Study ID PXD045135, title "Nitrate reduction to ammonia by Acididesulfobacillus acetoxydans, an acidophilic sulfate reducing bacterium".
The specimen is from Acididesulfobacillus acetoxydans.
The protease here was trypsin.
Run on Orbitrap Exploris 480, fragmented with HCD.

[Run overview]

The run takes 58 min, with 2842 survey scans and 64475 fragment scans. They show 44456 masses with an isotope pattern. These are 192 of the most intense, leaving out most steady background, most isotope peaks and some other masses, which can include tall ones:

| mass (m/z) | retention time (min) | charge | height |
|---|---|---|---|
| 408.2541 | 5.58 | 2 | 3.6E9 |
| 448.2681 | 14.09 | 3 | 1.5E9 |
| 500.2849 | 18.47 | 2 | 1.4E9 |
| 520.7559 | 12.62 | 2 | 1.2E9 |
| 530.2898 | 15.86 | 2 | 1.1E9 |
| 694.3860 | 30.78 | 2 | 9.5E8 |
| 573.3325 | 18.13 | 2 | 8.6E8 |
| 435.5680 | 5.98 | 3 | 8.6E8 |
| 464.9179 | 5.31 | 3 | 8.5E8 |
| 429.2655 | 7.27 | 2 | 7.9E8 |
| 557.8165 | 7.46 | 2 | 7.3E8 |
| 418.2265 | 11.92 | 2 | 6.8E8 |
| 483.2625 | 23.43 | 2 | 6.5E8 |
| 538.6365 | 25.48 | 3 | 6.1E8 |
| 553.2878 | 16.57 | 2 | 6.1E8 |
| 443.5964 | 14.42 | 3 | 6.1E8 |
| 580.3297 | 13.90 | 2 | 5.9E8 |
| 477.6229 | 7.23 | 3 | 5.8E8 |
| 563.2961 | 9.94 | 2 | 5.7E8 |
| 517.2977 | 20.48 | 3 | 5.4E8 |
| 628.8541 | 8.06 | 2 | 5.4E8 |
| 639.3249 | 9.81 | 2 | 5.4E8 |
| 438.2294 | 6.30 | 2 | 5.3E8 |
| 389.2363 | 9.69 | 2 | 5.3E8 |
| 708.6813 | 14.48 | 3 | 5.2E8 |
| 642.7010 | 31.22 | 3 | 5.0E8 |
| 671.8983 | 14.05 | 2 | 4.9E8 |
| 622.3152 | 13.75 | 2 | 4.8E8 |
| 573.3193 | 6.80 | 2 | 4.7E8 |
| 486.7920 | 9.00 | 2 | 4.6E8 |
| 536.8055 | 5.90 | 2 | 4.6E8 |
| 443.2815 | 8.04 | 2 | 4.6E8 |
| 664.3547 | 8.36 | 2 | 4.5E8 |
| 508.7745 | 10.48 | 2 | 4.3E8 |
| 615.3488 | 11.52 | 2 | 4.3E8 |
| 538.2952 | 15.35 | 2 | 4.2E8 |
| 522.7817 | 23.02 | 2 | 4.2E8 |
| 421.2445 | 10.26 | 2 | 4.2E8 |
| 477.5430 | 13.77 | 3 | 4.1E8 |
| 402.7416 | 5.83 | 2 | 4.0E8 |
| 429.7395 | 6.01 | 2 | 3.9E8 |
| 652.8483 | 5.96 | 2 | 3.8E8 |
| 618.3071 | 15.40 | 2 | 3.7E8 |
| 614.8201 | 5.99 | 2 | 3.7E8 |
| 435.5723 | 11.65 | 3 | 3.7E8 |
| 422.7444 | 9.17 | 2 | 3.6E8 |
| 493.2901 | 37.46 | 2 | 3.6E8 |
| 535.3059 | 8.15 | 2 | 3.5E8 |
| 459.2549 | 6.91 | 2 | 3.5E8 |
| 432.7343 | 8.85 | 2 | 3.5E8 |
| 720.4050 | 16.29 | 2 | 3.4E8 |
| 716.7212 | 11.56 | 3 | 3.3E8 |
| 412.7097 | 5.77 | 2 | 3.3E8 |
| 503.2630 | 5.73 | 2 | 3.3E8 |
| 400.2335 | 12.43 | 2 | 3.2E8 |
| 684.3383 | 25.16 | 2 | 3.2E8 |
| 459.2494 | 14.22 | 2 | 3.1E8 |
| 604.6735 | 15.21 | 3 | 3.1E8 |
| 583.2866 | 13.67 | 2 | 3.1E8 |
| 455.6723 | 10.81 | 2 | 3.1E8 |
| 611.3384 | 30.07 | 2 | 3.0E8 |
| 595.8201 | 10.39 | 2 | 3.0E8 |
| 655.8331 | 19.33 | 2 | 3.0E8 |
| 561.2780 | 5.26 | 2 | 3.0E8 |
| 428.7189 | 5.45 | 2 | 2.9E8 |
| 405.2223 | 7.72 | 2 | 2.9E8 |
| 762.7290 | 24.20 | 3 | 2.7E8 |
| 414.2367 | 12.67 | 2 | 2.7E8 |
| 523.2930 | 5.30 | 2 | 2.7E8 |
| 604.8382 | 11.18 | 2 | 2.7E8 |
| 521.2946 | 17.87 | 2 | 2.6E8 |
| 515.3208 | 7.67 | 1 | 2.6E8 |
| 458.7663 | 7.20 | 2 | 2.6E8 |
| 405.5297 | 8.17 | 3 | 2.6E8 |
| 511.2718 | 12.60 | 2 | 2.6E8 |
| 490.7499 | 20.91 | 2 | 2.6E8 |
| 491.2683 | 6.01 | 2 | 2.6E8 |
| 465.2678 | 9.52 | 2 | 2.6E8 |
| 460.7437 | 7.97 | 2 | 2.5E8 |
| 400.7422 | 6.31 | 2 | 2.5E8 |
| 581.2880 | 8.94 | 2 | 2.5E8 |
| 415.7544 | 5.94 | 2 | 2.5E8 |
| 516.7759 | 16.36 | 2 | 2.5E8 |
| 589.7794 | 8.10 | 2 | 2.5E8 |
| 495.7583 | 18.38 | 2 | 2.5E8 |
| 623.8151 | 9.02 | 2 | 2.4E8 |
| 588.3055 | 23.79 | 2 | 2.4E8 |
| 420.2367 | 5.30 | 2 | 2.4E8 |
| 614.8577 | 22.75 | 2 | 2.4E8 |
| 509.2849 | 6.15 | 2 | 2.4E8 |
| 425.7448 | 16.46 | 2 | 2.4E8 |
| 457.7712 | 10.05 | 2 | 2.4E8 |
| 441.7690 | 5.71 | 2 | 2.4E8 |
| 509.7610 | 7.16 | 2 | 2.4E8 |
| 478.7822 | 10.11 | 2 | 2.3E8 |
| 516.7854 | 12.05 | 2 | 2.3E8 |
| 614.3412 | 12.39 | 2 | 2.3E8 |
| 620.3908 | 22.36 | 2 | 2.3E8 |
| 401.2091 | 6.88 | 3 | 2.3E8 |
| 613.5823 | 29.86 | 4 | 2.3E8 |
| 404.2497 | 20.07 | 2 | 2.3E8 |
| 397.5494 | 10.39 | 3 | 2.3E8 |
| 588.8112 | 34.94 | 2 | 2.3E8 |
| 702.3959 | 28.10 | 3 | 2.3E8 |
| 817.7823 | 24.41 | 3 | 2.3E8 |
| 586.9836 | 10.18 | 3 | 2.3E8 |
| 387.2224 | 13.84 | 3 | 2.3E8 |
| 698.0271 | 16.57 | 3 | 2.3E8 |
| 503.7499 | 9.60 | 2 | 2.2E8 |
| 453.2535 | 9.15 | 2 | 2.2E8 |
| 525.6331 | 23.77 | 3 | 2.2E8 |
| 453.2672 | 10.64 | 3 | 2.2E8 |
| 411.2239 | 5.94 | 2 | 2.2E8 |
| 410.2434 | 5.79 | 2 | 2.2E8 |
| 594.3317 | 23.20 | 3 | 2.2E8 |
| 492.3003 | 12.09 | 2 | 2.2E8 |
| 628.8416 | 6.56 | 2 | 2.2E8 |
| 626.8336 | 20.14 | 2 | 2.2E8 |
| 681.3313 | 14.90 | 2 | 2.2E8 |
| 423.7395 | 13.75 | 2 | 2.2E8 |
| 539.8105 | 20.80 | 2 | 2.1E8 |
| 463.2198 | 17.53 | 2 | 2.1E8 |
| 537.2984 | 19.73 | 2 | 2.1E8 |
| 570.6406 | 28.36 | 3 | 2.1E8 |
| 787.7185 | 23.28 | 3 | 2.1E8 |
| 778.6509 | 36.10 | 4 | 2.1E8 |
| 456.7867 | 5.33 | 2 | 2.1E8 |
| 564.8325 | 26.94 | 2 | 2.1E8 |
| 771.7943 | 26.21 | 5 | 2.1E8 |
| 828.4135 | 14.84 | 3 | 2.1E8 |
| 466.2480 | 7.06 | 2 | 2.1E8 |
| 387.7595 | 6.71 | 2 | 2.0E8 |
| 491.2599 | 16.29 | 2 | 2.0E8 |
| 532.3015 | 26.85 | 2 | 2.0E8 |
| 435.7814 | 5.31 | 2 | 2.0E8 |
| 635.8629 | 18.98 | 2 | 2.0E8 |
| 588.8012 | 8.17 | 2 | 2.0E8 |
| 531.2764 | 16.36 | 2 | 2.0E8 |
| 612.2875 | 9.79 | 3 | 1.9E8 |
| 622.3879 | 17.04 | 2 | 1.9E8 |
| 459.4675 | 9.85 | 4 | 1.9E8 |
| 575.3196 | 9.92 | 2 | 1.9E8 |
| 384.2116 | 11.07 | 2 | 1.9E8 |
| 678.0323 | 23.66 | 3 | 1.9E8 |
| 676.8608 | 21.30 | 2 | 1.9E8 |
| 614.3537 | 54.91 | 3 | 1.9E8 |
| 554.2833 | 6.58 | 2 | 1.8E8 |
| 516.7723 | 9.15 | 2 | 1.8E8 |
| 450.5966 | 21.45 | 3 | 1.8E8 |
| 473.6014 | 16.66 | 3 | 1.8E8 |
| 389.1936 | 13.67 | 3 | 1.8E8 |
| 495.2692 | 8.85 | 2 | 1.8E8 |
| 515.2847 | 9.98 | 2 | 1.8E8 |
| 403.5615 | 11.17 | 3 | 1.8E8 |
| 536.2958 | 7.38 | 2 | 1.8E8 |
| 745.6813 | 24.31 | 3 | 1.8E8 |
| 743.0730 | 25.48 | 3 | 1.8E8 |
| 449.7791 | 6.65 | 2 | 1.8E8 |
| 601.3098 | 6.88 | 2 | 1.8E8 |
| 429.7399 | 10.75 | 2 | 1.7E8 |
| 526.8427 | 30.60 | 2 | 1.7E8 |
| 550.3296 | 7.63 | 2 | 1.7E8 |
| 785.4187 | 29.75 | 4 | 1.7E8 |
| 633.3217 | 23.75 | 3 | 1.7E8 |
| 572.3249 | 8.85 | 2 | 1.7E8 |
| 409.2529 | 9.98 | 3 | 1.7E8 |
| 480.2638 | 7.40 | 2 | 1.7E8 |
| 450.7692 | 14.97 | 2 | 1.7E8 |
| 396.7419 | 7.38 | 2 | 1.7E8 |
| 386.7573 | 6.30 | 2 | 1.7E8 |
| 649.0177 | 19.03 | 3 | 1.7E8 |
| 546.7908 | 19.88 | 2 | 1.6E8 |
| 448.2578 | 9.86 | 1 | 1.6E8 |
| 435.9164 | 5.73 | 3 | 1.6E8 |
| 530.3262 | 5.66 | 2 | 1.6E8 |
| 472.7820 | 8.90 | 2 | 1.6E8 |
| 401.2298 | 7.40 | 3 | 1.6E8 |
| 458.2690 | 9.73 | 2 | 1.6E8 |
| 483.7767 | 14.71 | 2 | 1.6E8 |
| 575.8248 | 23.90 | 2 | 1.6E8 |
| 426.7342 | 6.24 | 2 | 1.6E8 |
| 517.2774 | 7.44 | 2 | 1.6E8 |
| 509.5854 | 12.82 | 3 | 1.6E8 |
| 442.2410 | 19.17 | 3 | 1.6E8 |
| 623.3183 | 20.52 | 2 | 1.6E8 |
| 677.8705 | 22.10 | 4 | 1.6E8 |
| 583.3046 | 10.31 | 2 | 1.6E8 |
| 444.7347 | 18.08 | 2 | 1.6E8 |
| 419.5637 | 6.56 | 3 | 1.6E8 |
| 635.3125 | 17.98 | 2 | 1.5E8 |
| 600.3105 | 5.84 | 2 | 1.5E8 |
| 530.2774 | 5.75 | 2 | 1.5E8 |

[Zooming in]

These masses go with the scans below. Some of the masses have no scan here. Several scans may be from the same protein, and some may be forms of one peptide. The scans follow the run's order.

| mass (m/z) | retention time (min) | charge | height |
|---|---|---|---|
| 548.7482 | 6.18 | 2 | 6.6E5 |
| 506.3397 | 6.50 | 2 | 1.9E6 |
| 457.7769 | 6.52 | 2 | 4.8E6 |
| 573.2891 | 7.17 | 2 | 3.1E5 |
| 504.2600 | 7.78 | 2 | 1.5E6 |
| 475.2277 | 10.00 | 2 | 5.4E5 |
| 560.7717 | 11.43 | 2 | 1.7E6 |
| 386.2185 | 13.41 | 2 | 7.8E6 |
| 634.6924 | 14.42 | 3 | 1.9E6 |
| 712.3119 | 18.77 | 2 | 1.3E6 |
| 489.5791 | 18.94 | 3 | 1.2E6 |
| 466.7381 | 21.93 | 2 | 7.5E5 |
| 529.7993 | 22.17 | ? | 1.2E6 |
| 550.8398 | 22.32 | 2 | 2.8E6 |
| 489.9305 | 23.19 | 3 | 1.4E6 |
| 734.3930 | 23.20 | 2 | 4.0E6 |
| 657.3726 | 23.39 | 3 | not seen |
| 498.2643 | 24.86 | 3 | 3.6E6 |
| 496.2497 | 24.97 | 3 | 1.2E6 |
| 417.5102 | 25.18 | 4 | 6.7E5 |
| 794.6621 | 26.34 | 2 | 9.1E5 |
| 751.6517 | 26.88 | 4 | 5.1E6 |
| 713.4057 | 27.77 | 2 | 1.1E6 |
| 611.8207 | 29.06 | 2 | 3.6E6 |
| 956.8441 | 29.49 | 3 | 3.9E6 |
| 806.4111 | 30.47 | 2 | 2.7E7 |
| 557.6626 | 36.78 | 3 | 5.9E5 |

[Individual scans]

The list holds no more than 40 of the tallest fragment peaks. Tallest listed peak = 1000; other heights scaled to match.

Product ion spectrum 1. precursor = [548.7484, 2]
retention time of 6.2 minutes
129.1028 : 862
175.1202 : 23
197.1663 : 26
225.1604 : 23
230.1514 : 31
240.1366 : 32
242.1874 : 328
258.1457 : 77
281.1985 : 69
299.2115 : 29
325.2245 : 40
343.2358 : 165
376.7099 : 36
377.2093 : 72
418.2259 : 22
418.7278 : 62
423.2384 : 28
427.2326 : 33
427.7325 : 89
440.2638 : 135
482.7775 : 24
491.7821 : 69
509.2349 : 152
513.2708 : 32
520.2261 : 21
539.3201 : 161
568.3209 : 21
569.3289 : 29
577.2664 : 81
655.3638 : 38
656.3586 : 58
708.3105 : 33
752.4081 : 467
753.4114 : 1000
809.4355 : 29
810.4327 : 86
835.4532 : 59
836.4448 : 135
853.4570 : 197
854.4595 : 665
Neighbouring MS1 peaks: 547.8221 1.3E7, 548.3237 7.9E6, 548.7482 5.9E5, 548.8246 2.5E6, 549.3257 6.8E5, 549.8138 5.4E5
Plausible peptides:
- MEKMPGM[Oxidation]EK - 90%
From: 2Fe-2S ferredoxin-type iron-sulfur binding domain protein (DEACI_0771, A0A8S0XXD4)
Fragment matches:
- 577.27: y5
- 708.31: y6
- 520.23: b4
- 129.10: y1-H2O
- 258.15: y2-H2O
- 513.27: y5-CH4SO
Probable second peptide in the scan: LKTPSQPPAR (2+), giving y1 175.12, b2 242.19, b3 343.24, y4 440.26, y5 568.32, y7 752.41, y8 853.46

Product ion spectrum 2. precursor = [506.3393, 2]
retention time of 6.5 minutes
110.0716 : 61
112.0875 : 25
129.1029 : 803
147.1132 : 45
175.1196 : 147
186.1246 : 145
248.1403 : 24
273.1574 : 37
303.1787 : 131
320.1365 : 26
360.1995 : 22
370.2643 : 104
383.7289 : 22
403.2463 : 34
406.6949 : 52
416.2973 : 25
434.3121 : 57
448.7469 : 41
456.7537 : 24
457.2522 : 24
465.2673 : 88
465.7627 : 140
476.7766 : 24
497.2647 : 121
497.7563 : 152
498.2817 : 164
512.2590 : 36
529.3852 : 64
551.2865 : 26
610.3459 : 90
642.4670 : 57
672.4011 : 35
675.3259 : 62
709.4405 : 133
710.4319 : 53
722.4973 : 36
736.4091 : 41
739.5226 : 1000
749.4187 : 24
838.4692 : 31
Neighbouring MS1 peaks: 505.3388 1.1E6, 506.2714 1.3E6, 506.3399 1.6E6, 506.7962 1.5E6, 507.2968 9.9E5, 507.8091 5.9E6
Plausible peptides:
- SGKPILLKR - 99%
From: 3-deoxy-8-phosphooctulonate synthase/3-deoxy-7-phosphoheptulonate synthase (DEACI_3137, A0A8S0X1Z1)
Fragment matches:
- 175.12: y1
- 416.30: y3
- 529.39: y4
- 642.47: y5
- 739.52: y6
- 370.26: y6²⁺
- 434.31: y7²⁺
- 273.16: b3
- 722.50: y6-NH3
- 112.09: Imm-R-NH3

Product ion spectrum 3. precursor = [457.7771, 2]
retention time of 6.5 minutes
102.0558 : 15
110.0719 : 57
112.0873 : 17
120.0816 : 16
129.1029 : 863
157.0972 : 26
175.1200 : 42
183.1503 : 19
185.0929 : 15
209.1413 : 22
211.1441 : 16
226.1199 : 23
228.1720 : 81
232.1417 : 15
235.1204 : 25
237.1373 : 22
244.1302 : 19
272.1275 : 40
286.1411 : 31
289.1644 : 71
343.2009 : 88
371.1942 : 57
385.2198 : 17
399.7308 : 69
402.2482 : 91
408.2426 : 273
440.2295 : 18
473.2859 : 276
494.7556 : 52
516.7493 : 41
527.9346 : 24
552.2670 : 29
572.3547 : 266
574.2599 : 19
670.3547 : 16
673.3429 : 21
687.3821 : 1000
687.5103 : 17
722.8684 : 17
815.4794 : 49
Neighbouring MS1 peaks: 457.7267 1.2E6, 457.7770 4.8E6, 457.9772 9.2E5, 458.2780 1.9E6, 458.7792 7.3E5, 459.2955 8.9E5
Plausible peptides:
- VKDVAIGGR - 99%
From: 3-deoxy-8-phosphooctulonate synthase/3-deoxy-7-phosphoheptulonate synthase (DEACI_3137, A0A8S0X1Z1)
Fragment matches:
- 175.12: y1
- 232.14: y2
- 289.16: y3
- 402.25: y4
- 473.29: y5
- 572.35: y6
- 687.38: y7
- 815.48: y8
- 408.24: y8²⁺
- 228.17: b2
- 343.20: b3
- 385.22: y4-NH3
- 670.35: y7-NH3
- 399.73: y8-NH3²⁺
- 211.14: b2-NH3
- 244.13: int. KD
- 286.14: int. DVA
- 112.09: Imm-R-NH3

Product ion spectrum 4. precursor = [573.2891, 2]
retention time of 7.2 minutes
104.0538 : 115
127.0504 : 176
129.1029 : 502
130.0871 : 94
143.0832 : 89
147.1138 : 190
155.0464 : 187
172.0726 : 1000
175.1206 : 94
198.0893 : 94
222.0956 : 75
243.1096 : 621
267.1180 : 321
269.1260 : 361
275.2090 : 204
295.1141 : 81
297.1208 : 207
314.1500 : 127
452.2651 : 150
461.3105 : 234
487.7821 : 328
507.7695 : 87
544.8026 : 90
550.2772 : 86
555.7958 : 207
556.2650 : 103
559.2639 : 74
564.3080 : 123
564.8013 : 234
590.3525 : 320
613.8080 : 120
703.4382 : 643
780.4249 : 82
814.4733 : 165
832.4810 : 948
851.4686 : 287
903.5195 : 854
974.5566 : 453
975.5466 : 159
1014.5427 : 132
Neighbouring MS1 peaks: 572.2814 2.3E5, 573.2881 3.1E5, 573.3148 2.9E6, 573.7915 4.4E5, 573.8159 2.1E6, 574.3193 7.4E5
Plausible peptides:
- MYADDKFKK - 99%
From: Lactate utilization protein B (DEACI_1652, A0A8S0W7P8)
Fragment matches:
- 147.11: y1
- 275.21: y2
- 780.42: y6
- 851.47: y7
- 1014.54: y8
- 507.77: y8²⁺
- 295.11: b2
- 129.10: y1-H2O
- 130.09: y1-NH3
- 267.12: a2
- 104.05: Imm-M

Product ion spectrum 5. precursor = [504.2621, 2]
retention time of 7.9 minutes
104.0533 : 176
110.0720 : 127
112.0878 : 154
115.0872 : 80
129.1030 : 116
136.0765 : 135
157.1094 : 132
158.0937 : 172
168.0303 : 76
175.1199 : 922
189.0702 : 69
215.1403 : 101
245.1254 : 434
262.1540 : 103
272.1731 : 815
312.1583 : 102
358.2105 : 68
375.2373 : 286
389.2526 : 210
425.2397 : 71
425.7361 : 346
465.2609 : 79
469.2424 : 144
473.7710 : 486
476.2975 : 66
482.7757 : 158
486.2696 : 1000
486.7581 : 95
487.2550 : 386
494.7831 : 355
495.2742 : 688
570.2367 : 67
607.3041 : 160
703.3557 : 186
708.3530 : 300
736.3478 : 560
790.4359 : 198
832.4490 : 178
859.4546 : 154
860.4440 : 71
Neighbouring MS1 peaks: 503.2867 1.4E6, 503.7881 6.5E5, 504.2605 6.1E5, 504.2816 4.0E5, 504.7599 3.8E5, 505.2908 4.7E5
Plausible peptides:
- MGVYREPR - 98%
From: Lactate utilization protein B (DEACI_1652, A0A8S0W7P8)
Fragment matches:
- 175.12: y1
- 272.17: y2
- 189.07: b2
- 607.30: b5
- 736.35: b6
- 157.11: y1-H2O
- 158.09: y1-NH3
- 703.36: y5-NH3
- 859.45: y7-NH3
- 708.35: a6
- 104.05: Imm-M
- 112.09: Imm-R-NH3
- 136.08: Imm-Y

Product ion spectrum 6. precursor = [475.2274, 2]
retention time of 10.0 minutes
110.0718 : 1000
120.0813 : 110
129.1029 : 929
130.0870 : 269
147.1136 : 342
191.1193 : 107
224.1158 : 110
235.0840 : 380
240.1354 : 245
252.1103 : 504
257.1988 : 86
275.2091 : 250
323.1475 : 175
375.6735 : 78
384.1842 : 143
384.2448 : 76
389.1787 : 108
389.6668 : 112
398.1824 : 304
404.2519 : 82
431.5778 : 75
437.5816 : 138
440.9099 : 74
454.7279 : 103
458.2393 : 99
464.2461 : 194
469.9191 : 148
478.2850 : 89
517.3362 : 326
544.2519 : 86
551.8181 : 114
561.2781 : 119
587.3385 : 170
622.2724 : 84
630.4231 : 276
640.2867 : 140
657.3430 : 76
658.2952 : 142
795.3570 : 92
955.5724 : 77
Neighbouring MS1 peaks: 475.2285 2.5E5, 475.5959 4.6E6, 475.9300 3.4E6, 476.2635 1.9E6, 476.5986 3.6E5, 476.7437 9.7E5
Plausible peptides: unassigned
Seems to contain ions of: NHAFTSHILEKK (3+), giving y1 147.11, b2 252.11, y2 275.21, b3 323.15, y3 404.25, y4 517.34, y5 630.42, b6 658.30, b7 795.36

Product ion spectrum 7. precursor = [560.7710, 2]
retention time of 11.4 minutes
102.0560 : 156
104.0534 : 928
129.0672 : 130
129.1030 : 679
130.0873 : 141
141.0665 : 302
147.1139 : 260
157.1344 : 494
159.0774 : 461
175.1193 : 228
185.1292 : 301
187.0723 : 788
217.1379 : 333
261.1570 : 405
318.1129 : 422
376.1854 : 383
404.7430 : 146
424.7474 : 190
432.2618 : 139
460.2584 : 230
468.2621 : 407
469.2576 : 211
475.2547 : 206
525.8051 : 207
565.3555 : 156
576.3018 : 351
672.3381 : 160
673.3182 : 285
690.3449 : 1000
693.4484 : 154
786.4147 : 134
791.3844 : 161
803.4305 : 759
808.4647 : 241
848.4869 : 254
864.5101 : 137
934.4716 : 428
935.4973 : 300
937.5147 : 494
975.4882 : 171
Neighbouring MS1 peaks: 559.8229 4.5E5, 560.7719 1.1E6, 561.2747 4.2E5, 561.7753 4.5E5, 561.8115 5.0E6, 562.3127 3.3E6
Plausible peptides:
- GEMLNTVDNK - 99%
From: GrpB/Dephospho-CoA kinase (DEACI_1106, A0A8S0VW74)
Fragment matches:
- 147.11: y1
- 261.16: y2
- 376.19: y3
- 475.25: y4
- 576.30: y5
- 690.34: y6
- 803.43: y7
- 934.47: y8
- 187.07: b2
- 318.11: b3
- 129.10: y1-H2O
- 130.09: y1-NH3
- 672.34: y6-H2O
- 673.32: y6-NH3
- 159.08: a2
- 102.06: Imm-E
- 104.05: Imm-M

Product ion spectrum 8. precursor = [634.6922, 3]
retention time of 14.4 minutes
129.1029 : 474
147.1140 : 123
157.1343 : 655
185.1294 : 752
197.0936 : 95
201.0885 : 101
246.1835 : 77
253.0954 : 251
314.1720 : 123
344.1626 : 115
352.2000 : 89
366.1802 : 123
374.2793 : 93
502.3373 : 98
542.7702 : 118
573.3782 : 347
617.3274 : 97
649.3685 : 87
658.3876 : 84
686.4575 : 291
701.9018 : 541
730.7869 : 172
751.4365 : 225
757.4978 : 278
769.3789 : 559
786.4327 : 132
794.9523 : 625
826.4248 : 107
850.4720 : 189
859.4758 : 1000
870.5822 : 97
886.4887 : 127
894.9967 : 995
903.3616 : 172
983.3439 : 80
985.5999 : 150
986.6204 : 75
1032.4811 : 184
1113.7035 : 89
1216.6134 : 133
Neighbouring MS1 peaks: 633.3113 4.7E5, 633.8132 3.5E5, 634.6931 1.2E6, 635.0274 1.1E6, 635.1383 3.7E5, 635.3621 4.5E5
Plausible peptides:
- IAESVSSDKDIAIAQKVK - 99%
From: GrpB/Dephospho-CoA kinase (DEACI_1106, A0A8S0VW74)
Fragment matches:
- 147.11: y1
- 246.18: y2
- 374.28: y3
- 502.34: y4
- 573.38: y5
- 686.46: y6
- 757.50: y7
- 870.58: y8
- 985.60: y9
- 1113.70: y10
- 658.39: y12²⁺
- 701.90: y13²⁺
- 751.44: y14²⁺
- 794.95: y15²⁺
- 859.48: y16²⁺
- 895.00: y17²⁺
- 185.13: b2
- 314.17: b3
- 1032.48: b10
- 1216.61: b12
- 129.10: y1-H2O
- 786.43: y15-NH3²⁺
- 850.47: y16-H2O²⁺
- 886.49: y17-NH3²⁺
- 157.13: a2
- 201.09: int. AE

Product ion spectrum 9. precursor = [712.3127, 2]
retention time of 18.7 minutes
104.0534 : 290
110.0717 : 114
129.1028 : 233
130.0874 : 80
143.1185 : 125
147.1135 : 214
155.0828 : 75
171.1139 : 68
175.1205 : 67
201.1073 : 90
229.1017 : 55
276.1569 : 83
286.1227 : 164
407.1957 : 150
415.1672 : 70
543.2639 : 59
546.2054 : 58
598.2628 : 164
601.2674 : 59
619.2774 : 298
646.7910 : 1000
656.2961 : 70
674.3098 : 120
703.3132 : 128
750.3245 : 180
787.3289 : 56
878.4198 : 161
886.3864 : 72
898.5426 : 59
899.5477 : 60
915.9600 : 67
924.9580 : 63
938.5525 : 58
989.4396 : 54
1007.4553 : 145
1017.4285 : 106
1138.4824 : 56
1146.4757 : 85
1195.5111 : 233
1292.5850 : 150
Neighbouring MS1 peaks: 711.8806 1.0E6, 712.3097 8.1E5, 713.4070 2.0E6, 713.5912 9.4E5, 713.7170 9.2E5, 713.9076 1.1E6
Plausible peptides:
- MPGMEKMPDMEK - 99%
From: 2Fe-2S ferredoxin-type iron-sulfur binding domain protein (DEACI_0771, A0A8S0XXD4)
Fragment matches:
- 147.11: y1
- 276.16: y2
- 407.20: y3
- 619.28: y5
- 750.32: y6
- 878.42: y7
- 1007.46: y8
- 1138.48: y9
- 1195.51: y10
- 598.26: y10²⁺
- 1292.59: y11
- 646.79: y11²⁺
- 229.10: b2
- 286.12: b3
- 546.21: b5
- 674.31: b6
- 1017.43: b9
- 129.10: y1-H2O
- 130.09: y1-NH3
- 601.27: y5-H2O
- 989.44: y8-H2O
- 656.30: b6-H2O
- 787.33: b7-H2O
- 201.11: a2
- 703.31: p-H2O²⁺
- 155.08: int. PG
- 415.17: int. PGME
- 543.26: int. PGMEK
- 104.05: Imm-M

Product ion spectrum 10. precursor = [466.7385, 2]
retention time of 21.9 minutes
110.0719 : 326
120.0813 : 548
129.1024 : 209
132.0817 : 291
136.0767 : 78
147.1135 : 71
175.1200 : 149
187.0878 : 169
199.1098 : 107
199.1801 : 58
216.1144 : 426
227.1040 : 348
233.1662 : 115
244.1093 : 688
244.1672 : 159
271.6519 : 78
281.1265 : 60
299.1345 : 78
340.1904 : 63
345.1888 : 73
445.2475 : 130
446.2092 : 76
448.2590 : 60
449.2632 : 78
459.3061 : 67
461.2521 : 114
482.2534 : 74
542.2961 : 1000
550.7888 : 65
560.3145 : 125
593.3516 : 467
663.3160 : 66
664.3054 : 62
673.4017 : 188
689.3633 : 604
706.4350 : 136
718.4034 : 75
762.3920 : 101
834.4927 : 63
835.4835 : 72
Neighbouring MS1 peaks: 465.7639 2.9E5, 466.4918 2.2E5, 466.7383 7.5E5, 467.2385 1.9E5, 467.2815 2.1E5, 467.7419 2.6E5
Plausible peptides:
- GWFPSNPK - 99%
From: DUF4491 family protein (DEACI_2013, A0A8S0Y3N1)
Fragment matches:
- 147.11: y1
- 244.17: y2
- 445.25: y4
- 542.30: y5
- 271.65: y5²⁺
- 689.36: y6
- 345.19: y6²⁺
- 244.11: b2
- 129.10: y1-H2O
- 216.11: a2
- 281.13: int. PSN-H2O
- 299.13: int. PSN
- 446.21: int. FPSN
- 120.08: Imm-F

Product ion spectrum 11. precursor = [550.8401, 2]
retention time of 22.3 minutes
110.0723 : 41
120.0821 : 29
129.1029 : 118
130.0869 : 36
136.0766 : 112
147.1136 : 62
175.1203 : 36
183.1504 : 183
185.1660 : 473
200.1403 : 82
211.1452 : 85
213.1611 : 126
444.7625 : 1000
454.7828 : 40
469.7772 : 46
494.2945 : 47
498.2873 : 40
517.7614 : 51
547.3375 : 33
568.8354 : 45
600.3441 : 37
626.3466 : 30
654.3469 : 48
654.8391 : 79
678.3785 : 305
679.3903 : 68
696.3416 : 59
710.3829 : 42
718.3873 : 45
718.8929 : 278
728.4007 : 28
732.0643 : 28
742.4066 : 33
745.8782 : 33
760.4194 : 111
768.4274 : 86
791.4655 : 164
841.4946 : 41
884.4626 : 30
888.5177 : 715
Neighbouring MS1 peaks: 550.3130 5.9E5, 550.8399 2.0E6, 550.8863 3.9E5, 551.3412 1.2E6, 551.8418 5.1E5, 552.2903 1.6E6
Plausible peptides:
- IVPIMRPFK - 99%
From: 3-deoxy-8-phosphooctulonate synthase/3-deoxy-7-phosphoheptulonate synthase (DEACI_3137, A0A8S0X1Z1)
Fragment matches:
- 147.11: y1
- 547.34: y4
- 678.38: y5
- 791.47: y6
- 888.52: y7
- 444.76: y7²⁺
- 494.29: y8²⁺
- 213.16: b2
- 129.10: y1-H2O
- 130.09: y1-NH3
- 185.17: a2
- 183.15: int. PI-CO
- 211.15: int. PI
- 498.29: int. PIMR
- 742.41: int. PIMRPF
- 120.08: Imm-F

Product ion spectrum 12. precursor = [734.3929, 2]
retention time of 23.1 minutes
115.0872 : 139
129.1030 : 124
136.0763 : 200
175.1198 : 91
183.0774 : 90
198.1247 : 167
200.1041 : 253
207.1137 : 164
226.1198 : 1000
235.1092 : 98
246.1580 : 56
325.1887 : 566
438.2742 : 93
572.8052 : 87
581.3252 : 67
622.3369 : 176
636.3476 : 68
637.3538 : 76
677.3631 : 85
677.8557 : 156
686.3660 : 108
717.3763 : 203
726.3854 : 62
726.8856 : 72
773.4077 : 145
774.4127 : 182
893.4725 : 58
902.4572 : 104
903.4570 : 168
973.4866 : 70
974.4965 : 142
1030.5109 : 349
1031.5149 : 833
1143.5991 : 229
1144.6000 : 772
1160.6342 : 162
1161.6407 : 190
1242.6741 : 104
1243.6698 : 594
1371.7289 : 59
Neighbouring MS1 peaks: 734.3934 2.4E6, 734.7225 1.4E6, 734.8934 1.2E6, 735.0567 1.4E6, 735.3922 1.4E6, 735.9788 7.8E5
Plausible peptides:
- LNPIWPNATTQGR - 90%
From: NADH-dependent phenylglyoxylate dehydrogenase subunit epsilon (DEACI_1091, A0A8S0W288)
Fragment matches:
- 175.12: y1
- 1030.51: y9
- 1143.60: y10
- 677.86: y12²⁺
- 325.19: b3
- 438.27: b4

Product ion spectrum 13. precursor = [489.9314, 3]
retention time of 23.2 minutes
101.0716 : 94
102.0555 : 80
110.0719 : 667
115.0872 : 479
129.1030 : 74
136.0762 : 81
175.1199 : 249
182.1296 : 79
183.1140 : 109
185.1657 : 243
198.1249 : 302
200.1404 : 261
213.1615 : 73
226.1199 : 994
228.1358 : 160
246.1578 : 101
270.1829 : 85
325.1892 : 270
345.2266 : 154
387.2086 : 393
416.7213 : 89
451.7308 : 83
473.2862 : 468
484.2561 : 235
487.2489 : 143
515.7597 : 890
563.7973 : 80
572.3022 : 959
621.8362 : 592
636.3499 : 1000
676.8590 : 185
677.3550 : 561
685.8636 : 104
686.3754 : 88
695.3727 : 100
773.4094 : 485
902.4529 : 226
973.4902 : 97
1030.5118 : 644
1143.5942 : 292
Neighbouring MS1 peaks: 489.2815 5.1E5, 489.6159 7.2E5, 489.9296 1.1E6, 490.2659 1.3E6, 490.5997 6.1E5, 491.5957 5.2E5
The same neutral mass as scan 12, at another charge and at about the same time. Shared peaks include scan 12's b3, y1, y9 and y10.
Plausible peptides:
- LNPIWPNATTQGR - 90%
From: NADH-dependent phenylglyoxylate dehydrogenase subunit epsilon (DEACI_1091, A0A8S0W288)
Fragment matches:
- 175.12: y1
- 1030.51: y9
- 515.76: y9²⁺
- 1143.59: y10
- 572.30: y10²⁺
- 228.14: b2
- 325.19: b3
- 200.14: a2
- 484.26: p-NH3³⁺
- 101.07: Imm-Q

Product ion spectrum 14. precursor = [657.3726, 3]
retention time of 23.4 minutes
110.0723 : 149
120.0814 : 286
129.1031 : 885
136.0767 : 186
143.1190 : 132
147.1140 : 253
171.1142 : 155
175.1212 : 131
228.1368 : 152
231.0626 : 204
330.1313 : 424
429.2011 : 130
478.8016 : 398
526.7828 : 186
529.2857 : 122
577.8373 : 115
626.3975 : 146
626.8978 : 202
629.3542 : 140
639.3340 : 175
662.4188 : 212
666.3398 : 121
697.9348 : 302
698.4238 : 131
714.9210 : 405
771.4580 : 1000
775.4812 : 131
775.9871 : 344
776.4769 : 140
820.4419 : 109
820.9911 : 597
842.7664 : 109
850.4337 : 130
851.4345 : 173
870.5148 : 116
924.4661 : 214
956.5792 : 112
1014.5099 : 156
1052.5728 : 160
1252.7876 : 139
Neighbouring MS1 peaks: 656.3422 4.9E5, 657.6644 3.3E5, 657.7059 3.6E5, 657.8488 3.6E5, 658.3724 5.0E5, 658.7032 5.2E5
Plausible peptides:
- DDVVLTQKDVRELQLAK - 90%
From: 2Fe-2S ferredoxin-type iron-sulfur binding domain protein (DEACI_0771, A0A8S0XXD4)
Fragment matches:
- 147.11: y1
- 478.80: y8²⁺
- 714.92: y12²⁺
- 771.46: y13²⁺
- 820.99: y14²⁺
- 231.06: b2
- 330.13: b3
- 429.20: b4
- 1014.51: b9
- 820.44: b14²⁺
- 129.10: y1-H2O

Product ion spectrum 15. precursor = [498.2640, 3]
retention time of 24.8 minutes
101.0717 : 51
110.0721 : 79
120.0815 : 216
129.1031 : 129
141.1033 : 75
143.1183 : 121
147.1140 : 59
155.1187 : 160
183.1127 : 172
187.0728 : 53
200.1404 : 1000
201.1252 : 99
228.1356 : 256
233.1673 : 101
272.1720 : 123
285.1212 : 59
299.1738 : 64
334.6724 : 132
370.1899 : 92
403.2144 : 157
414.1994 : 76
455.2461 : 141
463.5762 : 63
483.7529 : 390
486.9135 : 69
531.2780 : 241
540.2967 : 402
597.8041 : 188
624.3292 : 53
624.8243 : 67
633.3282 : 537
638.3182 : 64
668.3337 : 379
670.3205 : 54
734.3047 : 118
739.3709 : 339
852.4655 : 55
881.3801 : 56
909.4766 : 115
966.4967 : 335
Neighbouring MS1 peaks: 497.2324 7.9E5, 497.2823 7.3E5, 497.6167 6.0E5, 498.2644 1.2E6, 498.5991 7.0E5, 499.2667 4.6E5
Plausible peptides:
- NIADLGGLAHQMPR - 99%
From: NADH-quinone oxidoreductase subunit M (DEACI_0896, A0A8S0Y424)
Fragment matches:
- 272.17: y2
- 403.21: y3
- 531.28: y4
- 668.33: y5
- 334.67: y5²⁺
- 739.37: y6
- 370.19: y6²⁺
- 852.47: y7
- 909.48: y8
- 455.25: y8²⁺
- 966.50: y9
- 483.75: y9²⁺
- 540.30: y10²⁺
- 597.80: y11²⁺
- 633.33: y12²⁺
- 228.14: b2
- 299.17: b3
- 414.20: b4
- 624.33: y12-H2O²⁺
- 200.14: a2
- 187.07: int. AD
- 101.07: Imm-Q
- 110.07: Imm-H

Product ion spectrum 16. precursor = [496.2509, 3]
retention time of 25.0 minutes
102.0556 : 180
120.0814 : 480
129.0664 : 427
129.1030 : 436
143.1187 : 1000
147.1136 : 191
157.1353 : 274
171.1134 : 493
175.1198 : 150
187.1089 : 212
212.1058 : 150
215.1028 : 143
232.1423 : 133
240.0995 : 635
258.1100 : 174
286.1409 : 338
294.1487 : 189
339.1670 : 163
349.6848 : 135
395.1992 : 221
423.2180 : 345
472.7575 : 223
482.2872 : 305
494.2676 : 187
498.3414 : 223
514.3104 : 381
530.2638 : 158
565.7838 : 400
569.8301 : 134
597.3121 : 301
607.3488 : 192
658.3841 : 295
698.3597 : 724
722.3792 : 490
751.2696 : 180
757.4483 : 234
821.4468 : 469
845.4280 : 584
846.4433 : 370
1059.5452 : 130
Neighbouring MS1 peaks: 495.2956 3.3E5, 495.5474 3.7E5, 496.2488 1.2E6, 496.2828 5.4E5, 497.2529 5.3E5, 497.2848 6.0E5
Plausible peptides:
- EQVADVFTDHLGR - 99%
From: Lactate utilization protein B (DEACI_1652, A0A8S0W7P8)
Fragment matches:
- 175.12: y1
- 232.14: y2
- 482.29: y4
- 597.31: y5
- 698.36: y6
- 349.68: y6²⁺
- 845.43: y7
- 423.22: y7²⁺
- 472.76: y8²⁺
- 530.26: y9²⁺
- 565.78: y10²⁺
- 258.11: b2
- 240.10: b2-H2O
- 339.17: b3-H2O
- 102.06: a1
- 143.12: int. VA-CO
- 171.11: int. VA
- 187.11: int. DV-CO
- 215.10: int. DV
- 286.14: int. VAD
- 120.08: Imm-F

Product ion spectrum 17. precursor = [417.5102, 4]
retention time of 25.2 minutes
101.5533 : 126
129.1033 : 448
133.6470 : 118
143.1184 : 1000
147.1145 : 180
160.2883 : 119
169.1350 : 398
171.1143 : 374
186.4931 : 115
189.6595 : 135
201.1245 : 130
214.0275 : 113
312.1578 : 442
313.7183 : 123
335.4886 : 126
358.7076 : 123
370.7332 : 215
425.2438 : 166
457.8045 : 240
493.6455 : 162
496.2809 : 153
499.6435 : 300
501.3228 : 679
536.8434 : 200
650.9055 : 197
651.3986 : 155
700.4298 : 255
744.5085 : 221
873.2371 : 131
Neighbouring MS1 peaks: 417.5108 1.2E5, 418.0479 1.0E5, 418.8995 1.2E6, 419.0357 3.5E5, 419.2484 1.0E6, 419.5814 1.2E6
Plausible peptides:
- AVPVDLASGIEKVKLK - 99%
From: 2Fe-2S ferredoxin-type iron-sulfur binding domain protein (DEACI_0771, A0A8S0XXD4)
Fragment matches:
- 147.11: y1
- 744.51: y6
- 457.80: y8²⁺
- 501.32: y9²⁺
- 536.84: y10²⁺
- 650.91: y12²⁺
- 700.43: y13²⁺
- 499.64: y14³⁺
- 171.11: b2
- 129.10: y1-H2O
- 143.12: a2
- 312.16: int. PVD
- 425.24: int. PVDL
- 496.28: int. PVDLA

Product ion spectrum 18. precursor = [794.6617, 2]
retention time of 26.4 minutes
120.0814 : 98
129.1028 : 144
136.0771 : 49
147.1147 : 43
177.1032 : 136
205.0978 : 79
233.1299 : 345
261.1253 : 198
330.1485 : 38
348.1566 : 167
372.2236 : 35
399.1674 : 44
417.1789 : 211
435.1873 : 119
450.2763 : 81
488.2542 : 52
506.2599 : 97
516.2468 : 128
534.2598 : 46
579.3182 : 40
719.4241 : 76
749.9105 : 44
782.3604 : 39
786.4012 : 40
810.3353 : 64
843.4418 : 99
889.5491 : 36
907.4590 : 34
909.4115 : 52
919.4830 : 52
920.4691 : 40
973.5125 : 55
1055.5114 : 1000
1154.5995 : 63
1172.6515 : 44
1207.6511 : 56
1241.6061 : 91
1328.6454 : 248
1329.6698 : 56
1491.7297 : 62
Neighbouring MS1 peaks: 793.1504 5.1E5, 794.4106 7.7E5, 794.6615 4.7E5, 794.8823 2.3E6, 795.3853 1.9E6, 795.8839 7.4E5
Plausible peptides: no confident match

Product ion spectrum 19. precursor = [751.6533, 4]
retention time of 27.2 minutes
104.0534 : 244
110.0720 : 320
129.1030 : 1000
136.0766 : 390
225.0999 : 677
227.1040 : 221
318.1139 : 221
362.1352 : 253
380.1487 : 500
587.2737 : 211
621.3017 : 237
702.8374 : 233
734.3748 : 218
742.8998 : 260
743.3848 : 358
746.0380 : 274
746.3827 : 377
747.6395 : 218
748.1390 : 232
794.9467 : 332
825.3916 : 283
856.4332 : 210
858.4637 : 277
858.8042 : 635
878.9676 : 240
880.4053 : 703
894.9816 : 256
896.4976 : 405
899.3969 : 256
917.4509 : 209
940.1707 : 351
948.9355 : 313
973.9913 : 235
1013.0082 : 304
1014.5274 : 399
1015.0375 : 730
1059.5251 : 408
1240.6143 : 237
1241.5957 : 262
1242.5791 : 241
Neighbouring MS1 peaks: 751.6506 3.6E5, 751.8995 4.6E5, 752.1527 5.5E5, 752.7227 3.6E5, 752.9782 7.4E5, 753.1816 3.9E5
Plausible peptides:
- GEMLNTVDNKIAESVSSDKDIAIAQKVK - 60%
From: GrpB/Dephospho-CoA kinase (DEACI_1106, A0A8S0VW74), if the peptide is right
Fragment matches:
- 794.95: y15²⁺
- 894.98: y17²⁺
- 858.46: y24³⁺
- 318.11: b3
- 129.10: y1-H2O
- 104.05: Imm-M
- 858.80: y24³⁺ isotope

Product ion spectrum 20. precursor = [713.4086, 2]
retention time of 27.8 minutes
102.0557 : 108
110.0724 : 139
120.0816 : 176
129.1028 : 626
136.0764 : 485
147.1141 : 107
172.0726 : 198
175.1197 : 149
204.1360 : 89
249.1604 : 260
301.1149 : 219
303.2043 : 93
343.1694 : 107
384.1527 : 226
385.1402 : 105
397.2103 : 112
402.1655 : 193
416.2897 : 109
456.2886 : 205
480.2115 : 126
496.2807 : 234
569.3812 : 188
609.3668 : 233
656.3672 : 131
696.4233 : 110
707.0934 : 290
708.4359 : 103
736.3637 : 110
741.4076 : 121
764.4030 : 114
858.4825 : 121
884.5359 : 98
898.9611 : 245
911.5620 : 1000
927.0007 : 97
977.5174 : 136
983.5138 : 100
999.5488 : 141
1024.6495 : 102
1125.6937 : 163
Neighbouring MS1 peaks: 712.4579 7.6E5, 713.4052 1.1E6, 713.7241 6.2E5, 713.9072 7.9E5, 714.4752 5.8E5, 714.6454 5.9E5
Plausible peptides:
- NGETLPADIVIVGK - 99%
From: NADH-dependent phenylglyoxylate dehydrogenase subunit epsilon (DEACI_1091, A0A8S0W288)
Fragment matches:
- 147.11: y1
- 204.14: y2
- 303.20: y3
- 416.29: y4
- 911.56: y9
- 456.29: y9²⁺
- 1024.65: y10
- 1125.69: y11
- 172.07: b2
- 301.11: b3
- 402.17: b4
- 129.10: y1-H2O
- 384.15: b4-H2O
- 385.14: b4-NH3
- 397.21: int. LPAD
- 496.28: int. PADIV
- 609.37: int. PADIVI
- 102.06: Imm-E

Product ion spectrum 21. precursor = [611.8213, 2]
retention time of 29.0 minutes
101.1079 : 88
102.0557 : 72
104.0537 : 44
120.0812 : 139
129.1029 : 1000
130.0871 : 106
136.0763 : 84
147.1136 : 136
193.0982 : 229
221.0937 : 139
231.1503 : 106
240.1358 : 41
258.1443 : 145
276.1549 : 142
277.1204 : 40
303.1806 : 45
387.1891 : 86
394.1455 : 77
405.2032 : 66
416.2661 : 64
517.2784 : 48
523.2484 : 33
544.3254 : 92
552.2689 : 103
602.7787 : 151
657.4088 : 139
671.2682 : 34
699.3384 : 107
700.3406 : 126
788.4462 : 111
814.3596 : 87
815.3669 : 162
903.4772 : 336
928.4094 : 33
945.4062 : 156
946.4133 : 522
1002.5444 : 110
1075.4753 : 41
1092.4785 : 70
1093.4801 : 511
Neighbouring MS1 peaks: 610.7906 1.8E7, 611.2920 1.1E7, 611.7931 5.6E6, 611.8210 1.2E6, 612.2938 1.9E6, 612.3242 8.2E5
Plausible peptides:
- GYVDMLQIGAR - 99%
From: 3-deoxy-8-phosphooctulonate synthase/3-deoxy-7-phosphoheptulonate synthase (DEACI_3137, A0A8S0X1Z1)
Fragment matches:
- 303.18: y3
- 416.27: y4
- 544.33: y5
- 657.41: y6
- 788.45: y7
- 903.48: y8
- 1002.54: y9
- 221.09: b2
- 193.10: a2
- 104.05: Imm-M
- 136.08: Imm-Y
Probable second peptide in the scan: KFMDFFEEK (2+), giving y1 147.11, y2 276.15, y3 405.20, y4 552.27, y5 699.34, y7 945.41, y8 1092.48

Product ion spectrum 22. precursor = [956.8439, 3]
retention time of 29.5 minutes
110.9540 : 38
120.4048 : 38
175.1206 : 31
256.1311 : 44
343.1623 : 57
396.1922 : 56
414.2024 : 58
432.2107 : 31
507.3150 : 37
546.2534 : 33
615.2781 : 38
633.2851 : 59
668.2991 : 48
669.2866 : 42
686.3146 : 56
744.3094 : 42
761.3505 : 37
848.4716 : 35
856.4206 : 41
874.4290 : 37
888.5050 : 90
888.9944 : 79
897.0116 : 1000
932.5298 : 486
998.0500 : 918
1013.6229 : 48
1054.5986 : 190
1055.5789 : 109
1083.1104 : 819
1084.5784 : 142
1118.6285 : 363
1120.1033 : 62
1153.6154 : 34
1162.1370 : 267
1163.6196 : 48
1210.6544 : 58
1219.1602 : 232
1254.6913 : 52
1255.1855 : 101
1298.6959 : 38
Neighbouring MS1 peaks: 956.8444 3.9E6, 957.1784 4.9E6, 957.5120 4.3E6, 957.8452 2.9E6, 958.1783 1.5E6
Plausible peptides:
- ATTSANSAGIMAPPASIAGADRIGTAIGVAR - 90%
From: Cell wall-binding protein (DEACI_0395, A0A8S0W1R5)
Fragment matches:
- 175.12: y1
- 1013.62: y10
- 507.32: y10²⁺
- 848.47: y18²⁺
- 897.01: y19²⁺
- 932.53: y20²⁺
- 998.05: y21²⁺
- 1054.60: y22²⁺
- 1083.11: y23²⁺
- 1118.63: y24²⁺
- 1162.14: y25²⁺
- 1219.16: y26²⁺
- 1254.69: y27²⁺
- 432.21: b5
- 546.25: b6
- 633.29: b7
- 761.35: b9
- 874.43: b10
- 888.51: y19-NH3²⁺
- 1153.62: y25-NH3²⁺
- 1210.65: y26-NH3²⁺
- 256.13: b3-H2O
- 343.16: b4-H2O
- 414.20: b5-H2O
- 615.28: b7-H2O
- 686.31: b8-H2O
- 744.31: b9-NH3
- 856.42: b10-H2O
- 1255.19: y27²⁺ isotope

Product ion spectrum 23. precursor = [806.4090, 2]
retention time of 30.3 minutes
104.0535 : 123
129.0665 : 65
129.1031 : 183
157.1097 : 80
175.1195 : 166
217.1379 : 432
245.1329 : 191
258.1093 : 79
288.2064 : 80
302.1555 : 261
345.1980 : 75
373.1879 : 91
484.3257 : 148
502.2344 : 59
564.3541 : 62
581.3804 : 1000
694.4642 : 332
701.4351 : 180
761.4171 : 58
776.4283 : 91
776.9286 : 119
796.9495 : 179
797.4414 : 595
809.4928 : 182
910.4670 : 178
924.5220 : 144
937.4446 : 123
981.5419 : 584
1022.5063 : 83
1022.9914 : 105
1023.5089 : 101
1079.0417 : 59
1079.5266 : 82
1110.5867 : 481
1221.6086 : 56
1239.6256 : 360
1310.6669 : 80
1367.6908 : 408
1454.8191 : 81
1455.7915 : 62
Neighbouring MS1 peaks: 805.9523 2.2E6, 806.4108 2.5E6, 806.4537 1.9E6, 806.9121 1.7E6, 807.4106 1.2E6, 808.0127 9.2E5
Plausible peptides:
- MLGAEEGDDLPPVLR - 99%
From: 2Fe-2S ferredoxin-type iron-sulfur binding domain protein (DEACI_0771, A0A8S0XXD4)
Fragment matches:
- 175.12: y1
- 288.21: y2
- 484.33: y4
- 581.38: y5
- 694.46: y6
- 809.49: y7
- 924.52: y8
- 981.54: y9
- 1110.59: y10
- 1239.63: y11
- 1310.67: y12
- 1367.69: y13
- 245.13: b2
- 302.16: b3
- 373.19: b4
- 502.23: b5
- 157.11: y1-H2O
- 564.35: y5-NH3
- 1221.61: y11-H2O
- 217.14: a2
- 345.20: a4
- 129.07: int. GA
- 258.11: int. GAE
- 104.05: Imm-M

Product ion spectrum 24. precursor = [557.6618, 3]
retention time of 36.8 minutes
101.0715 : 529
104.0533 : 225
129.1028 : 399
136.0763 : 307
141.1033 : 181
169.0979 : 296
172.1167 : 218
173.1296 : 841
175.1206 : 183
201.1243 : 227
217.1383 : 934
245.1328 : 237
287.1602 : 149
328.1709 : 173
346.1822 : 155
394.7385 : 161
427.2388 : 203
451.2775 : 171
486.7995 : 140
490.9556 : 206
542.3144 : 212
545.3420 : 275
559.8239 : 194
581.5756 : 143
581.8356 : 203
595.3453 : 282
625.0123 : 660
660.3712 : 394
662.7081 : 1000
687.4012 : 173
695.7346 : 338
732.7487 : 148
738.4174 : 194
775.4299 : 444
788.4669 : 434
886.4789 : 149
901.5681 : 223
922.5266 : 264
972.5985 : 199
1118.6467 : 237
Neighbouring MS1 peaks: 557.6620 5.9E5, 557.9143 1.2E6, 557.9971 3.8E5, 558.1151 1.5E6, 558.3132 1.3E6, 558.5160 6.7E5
Plausible peptides:
- SLPAIAPVPFRDIFK - 90%
From: Lactate utilization protein B (DEACI_1652, A0A8S0W7P8)
Fragment matches:
- 922.53: y7
- 1118.65: y9
- 559.82: y9²⁺
- 595.35: y10²⁺
- 687.40: y12²⁺
- 490.96: y13³⁺
- 201.12: b2
- 129.10: y1-H2O
- 173.13: a2
Probable second peptide in the scan: MITVQQVITDRDTLAQALKDKIER (5+), giving y1 175.12, b2 245.13, b3 346.18, y4 545.34, y5 660.37, y6 788.47

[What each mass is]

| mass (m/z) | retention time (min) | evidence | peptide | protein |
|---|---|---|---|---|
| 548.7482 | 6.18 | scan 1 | MEKMPGM[Oxidation]EK | 2Fe-2S ferredoxin-type iron-sulfur binding domain protein (A0A8S0XXD4) |
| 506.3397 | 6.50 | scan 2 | SGKPILLKR | 3-deoxy-8-phosphooctulonate synthase/3-deoxy-7-phosphoheptulonate synthase (A0A8S0X1Z1) |
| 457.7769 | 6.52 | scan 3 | VKDVAIGGR | 3-deoxy-8-phosphooctulonate synthase/3-deoxy-7-phosphoheptulonate synthase (A0A8S0X1Z1) |
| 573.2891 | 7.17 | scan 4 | MYADDKFKK | Lactate utilization protein B (A0A8S0W7P8) |
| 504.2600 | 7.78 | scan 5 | MGVYREPR | Lactate utilization protein B (A0A8S0W7P8) |
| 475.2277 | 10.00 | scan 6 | not assigned | - |
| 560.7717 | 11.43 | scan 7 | GEMLNTVDNK | GrpB/Dephospho-CoA kinase (A0A8S0VW74) |
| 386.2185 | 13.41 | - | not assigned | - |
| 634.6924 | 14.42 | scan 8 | IAESVSSDKDIAIAQKVK | GrpB/Dephospho-CoA kinase (A0A8S0VW74) |
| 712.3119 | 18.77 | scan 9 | MPGMEKMPDMEK | 2Fe-2S ferredoxin-type iron-sulfur binding domain protein (A0A8S0XXD4) |
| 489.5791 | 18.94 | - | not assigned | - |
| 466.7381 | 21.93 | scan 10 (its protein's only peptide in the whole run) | GWFPSNPK | DUF4491 family protein (A0A8S0Y3N1) (rests on one peptide) |
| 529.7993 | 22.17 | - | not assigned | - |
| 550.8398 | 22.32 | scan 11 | IVPIMRPFK | 3-deoxy-8-phosphooctulonate synthase/3-deoxy-7-phosphoheptulonate synthase (A0A8S0X1Z1) |
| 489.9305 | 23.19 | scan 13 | LNPIWPNATTQGR | NADH-dependent phenylglyoxylate dehydrogenase subunit epsilon (A0A8S0W288) |
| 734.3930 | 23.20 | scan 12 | LNPIWPNATTQGR | NADH-dependent phenylglyoxylate dehydrogenase subunit epsilon (A0A8S0W288) |
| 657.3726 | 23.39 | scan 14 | DDVVLTQKDVRELQLAK | 2Fe-2S ferredoxin-type iron-sulfur binding domain protein (A0A8S0XXD4) |
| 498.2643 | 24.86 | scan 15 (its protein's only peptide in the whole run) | NIADLGGLAHQMPR | NADH-quinone oxidoreductase subunit M (A0A8S0Y424) (rests on one peptide) |
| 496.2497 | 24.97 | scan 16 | EQVADVFTDHLGR | Lactate utilization protein B (A0A8S0W7P8) |
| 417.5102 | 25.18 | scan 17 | AVPVDLASGIEKVKLK | 2Fe-2S ferredoxin-type iron-sulfur binding domain protein (A0A8S0XXD4) |
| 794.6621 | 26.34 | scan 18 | not assigned | - |
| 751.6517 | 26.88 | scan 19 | GEMLNTVDNKIAESVSSDKDIAIAQKVK (uncertain) | GrpB/Dephospho-CoA kinase (A0A8S0VW74), if the peptide is right |
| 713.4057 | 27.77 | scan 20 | NGETLPADIVIVGK | NADH-dependent phenylglyoxylate dehydrogenase subunit epsilon (A0A8S0W288) |
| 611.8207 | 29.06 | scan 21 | GYVDMLQIGAR | 3-deoxy-8-phosphooctulonate synthase/3-deoxy-7-phosphoheptulonate synthase (A0A8S0X1Z1) |
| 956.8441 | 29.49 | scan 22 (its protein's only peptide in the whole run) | ATTSANSAGIMAPPASIAGADRIGTAIGVAR | Cell wall-binding protein (A0A8S0W1R5) (rests on one peptide) |
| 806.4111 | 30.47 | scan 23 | MLGAEEGDDLPPVLR | 2Fe-2S ferredoxin-type iron-sulfur binding domain protein (A0A8S0XXD4) |
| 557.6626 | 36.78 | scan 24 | SLPAIAPVPFRDIFK | Lactate utilization protein B (A0A8S0W7P8) |

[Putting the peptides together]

- Scans 1, 9, 14, 17 and 23: 5 peptides of 2Fe-2S ferredoxin-type iron-sulfur binding domain protein (DEACI_0771, A0A8S0XXD4). These scans cover residues 1-15, 107-122, 449-463 and 486-502 of its 611 residues.
- Scans 2, 3, 11 and 21: 4 peptides of 3-deoxy-8-phosphooctulonate synthase/3-deoxy-7-phosphoheptulonate synthase (DEACI_3137, A0A8S0X1Z1). These scans cover residues 62-70, 85-93, 176-186 and 200-208 of its 352 residues.
- Scans 4, 5, 16 and 24: 4 peptides of Lactate utilization protein B (DEACI_1652, A0A8S0W7P8). These scans cover residues 158-170, 299-307, 447-461 and 617-624 of its 722 residues.
- Scans 7 and 8: 2 peptides of GrpB/Dephospho-CoA kinase (DEACI_1106, A0A8S0VW74). These scans cover residues 2-29 of its 121 residues. Scan 19 may belong here too.
- Scans 12, 13 and 20: 2 peptides of NADH-dependent phenylglyoxylate dehydrogenase subunit epsilon (DEACI_1091, A0A8S0W288). These scans cover residues 222-235 and 287-299 of its 410 residues.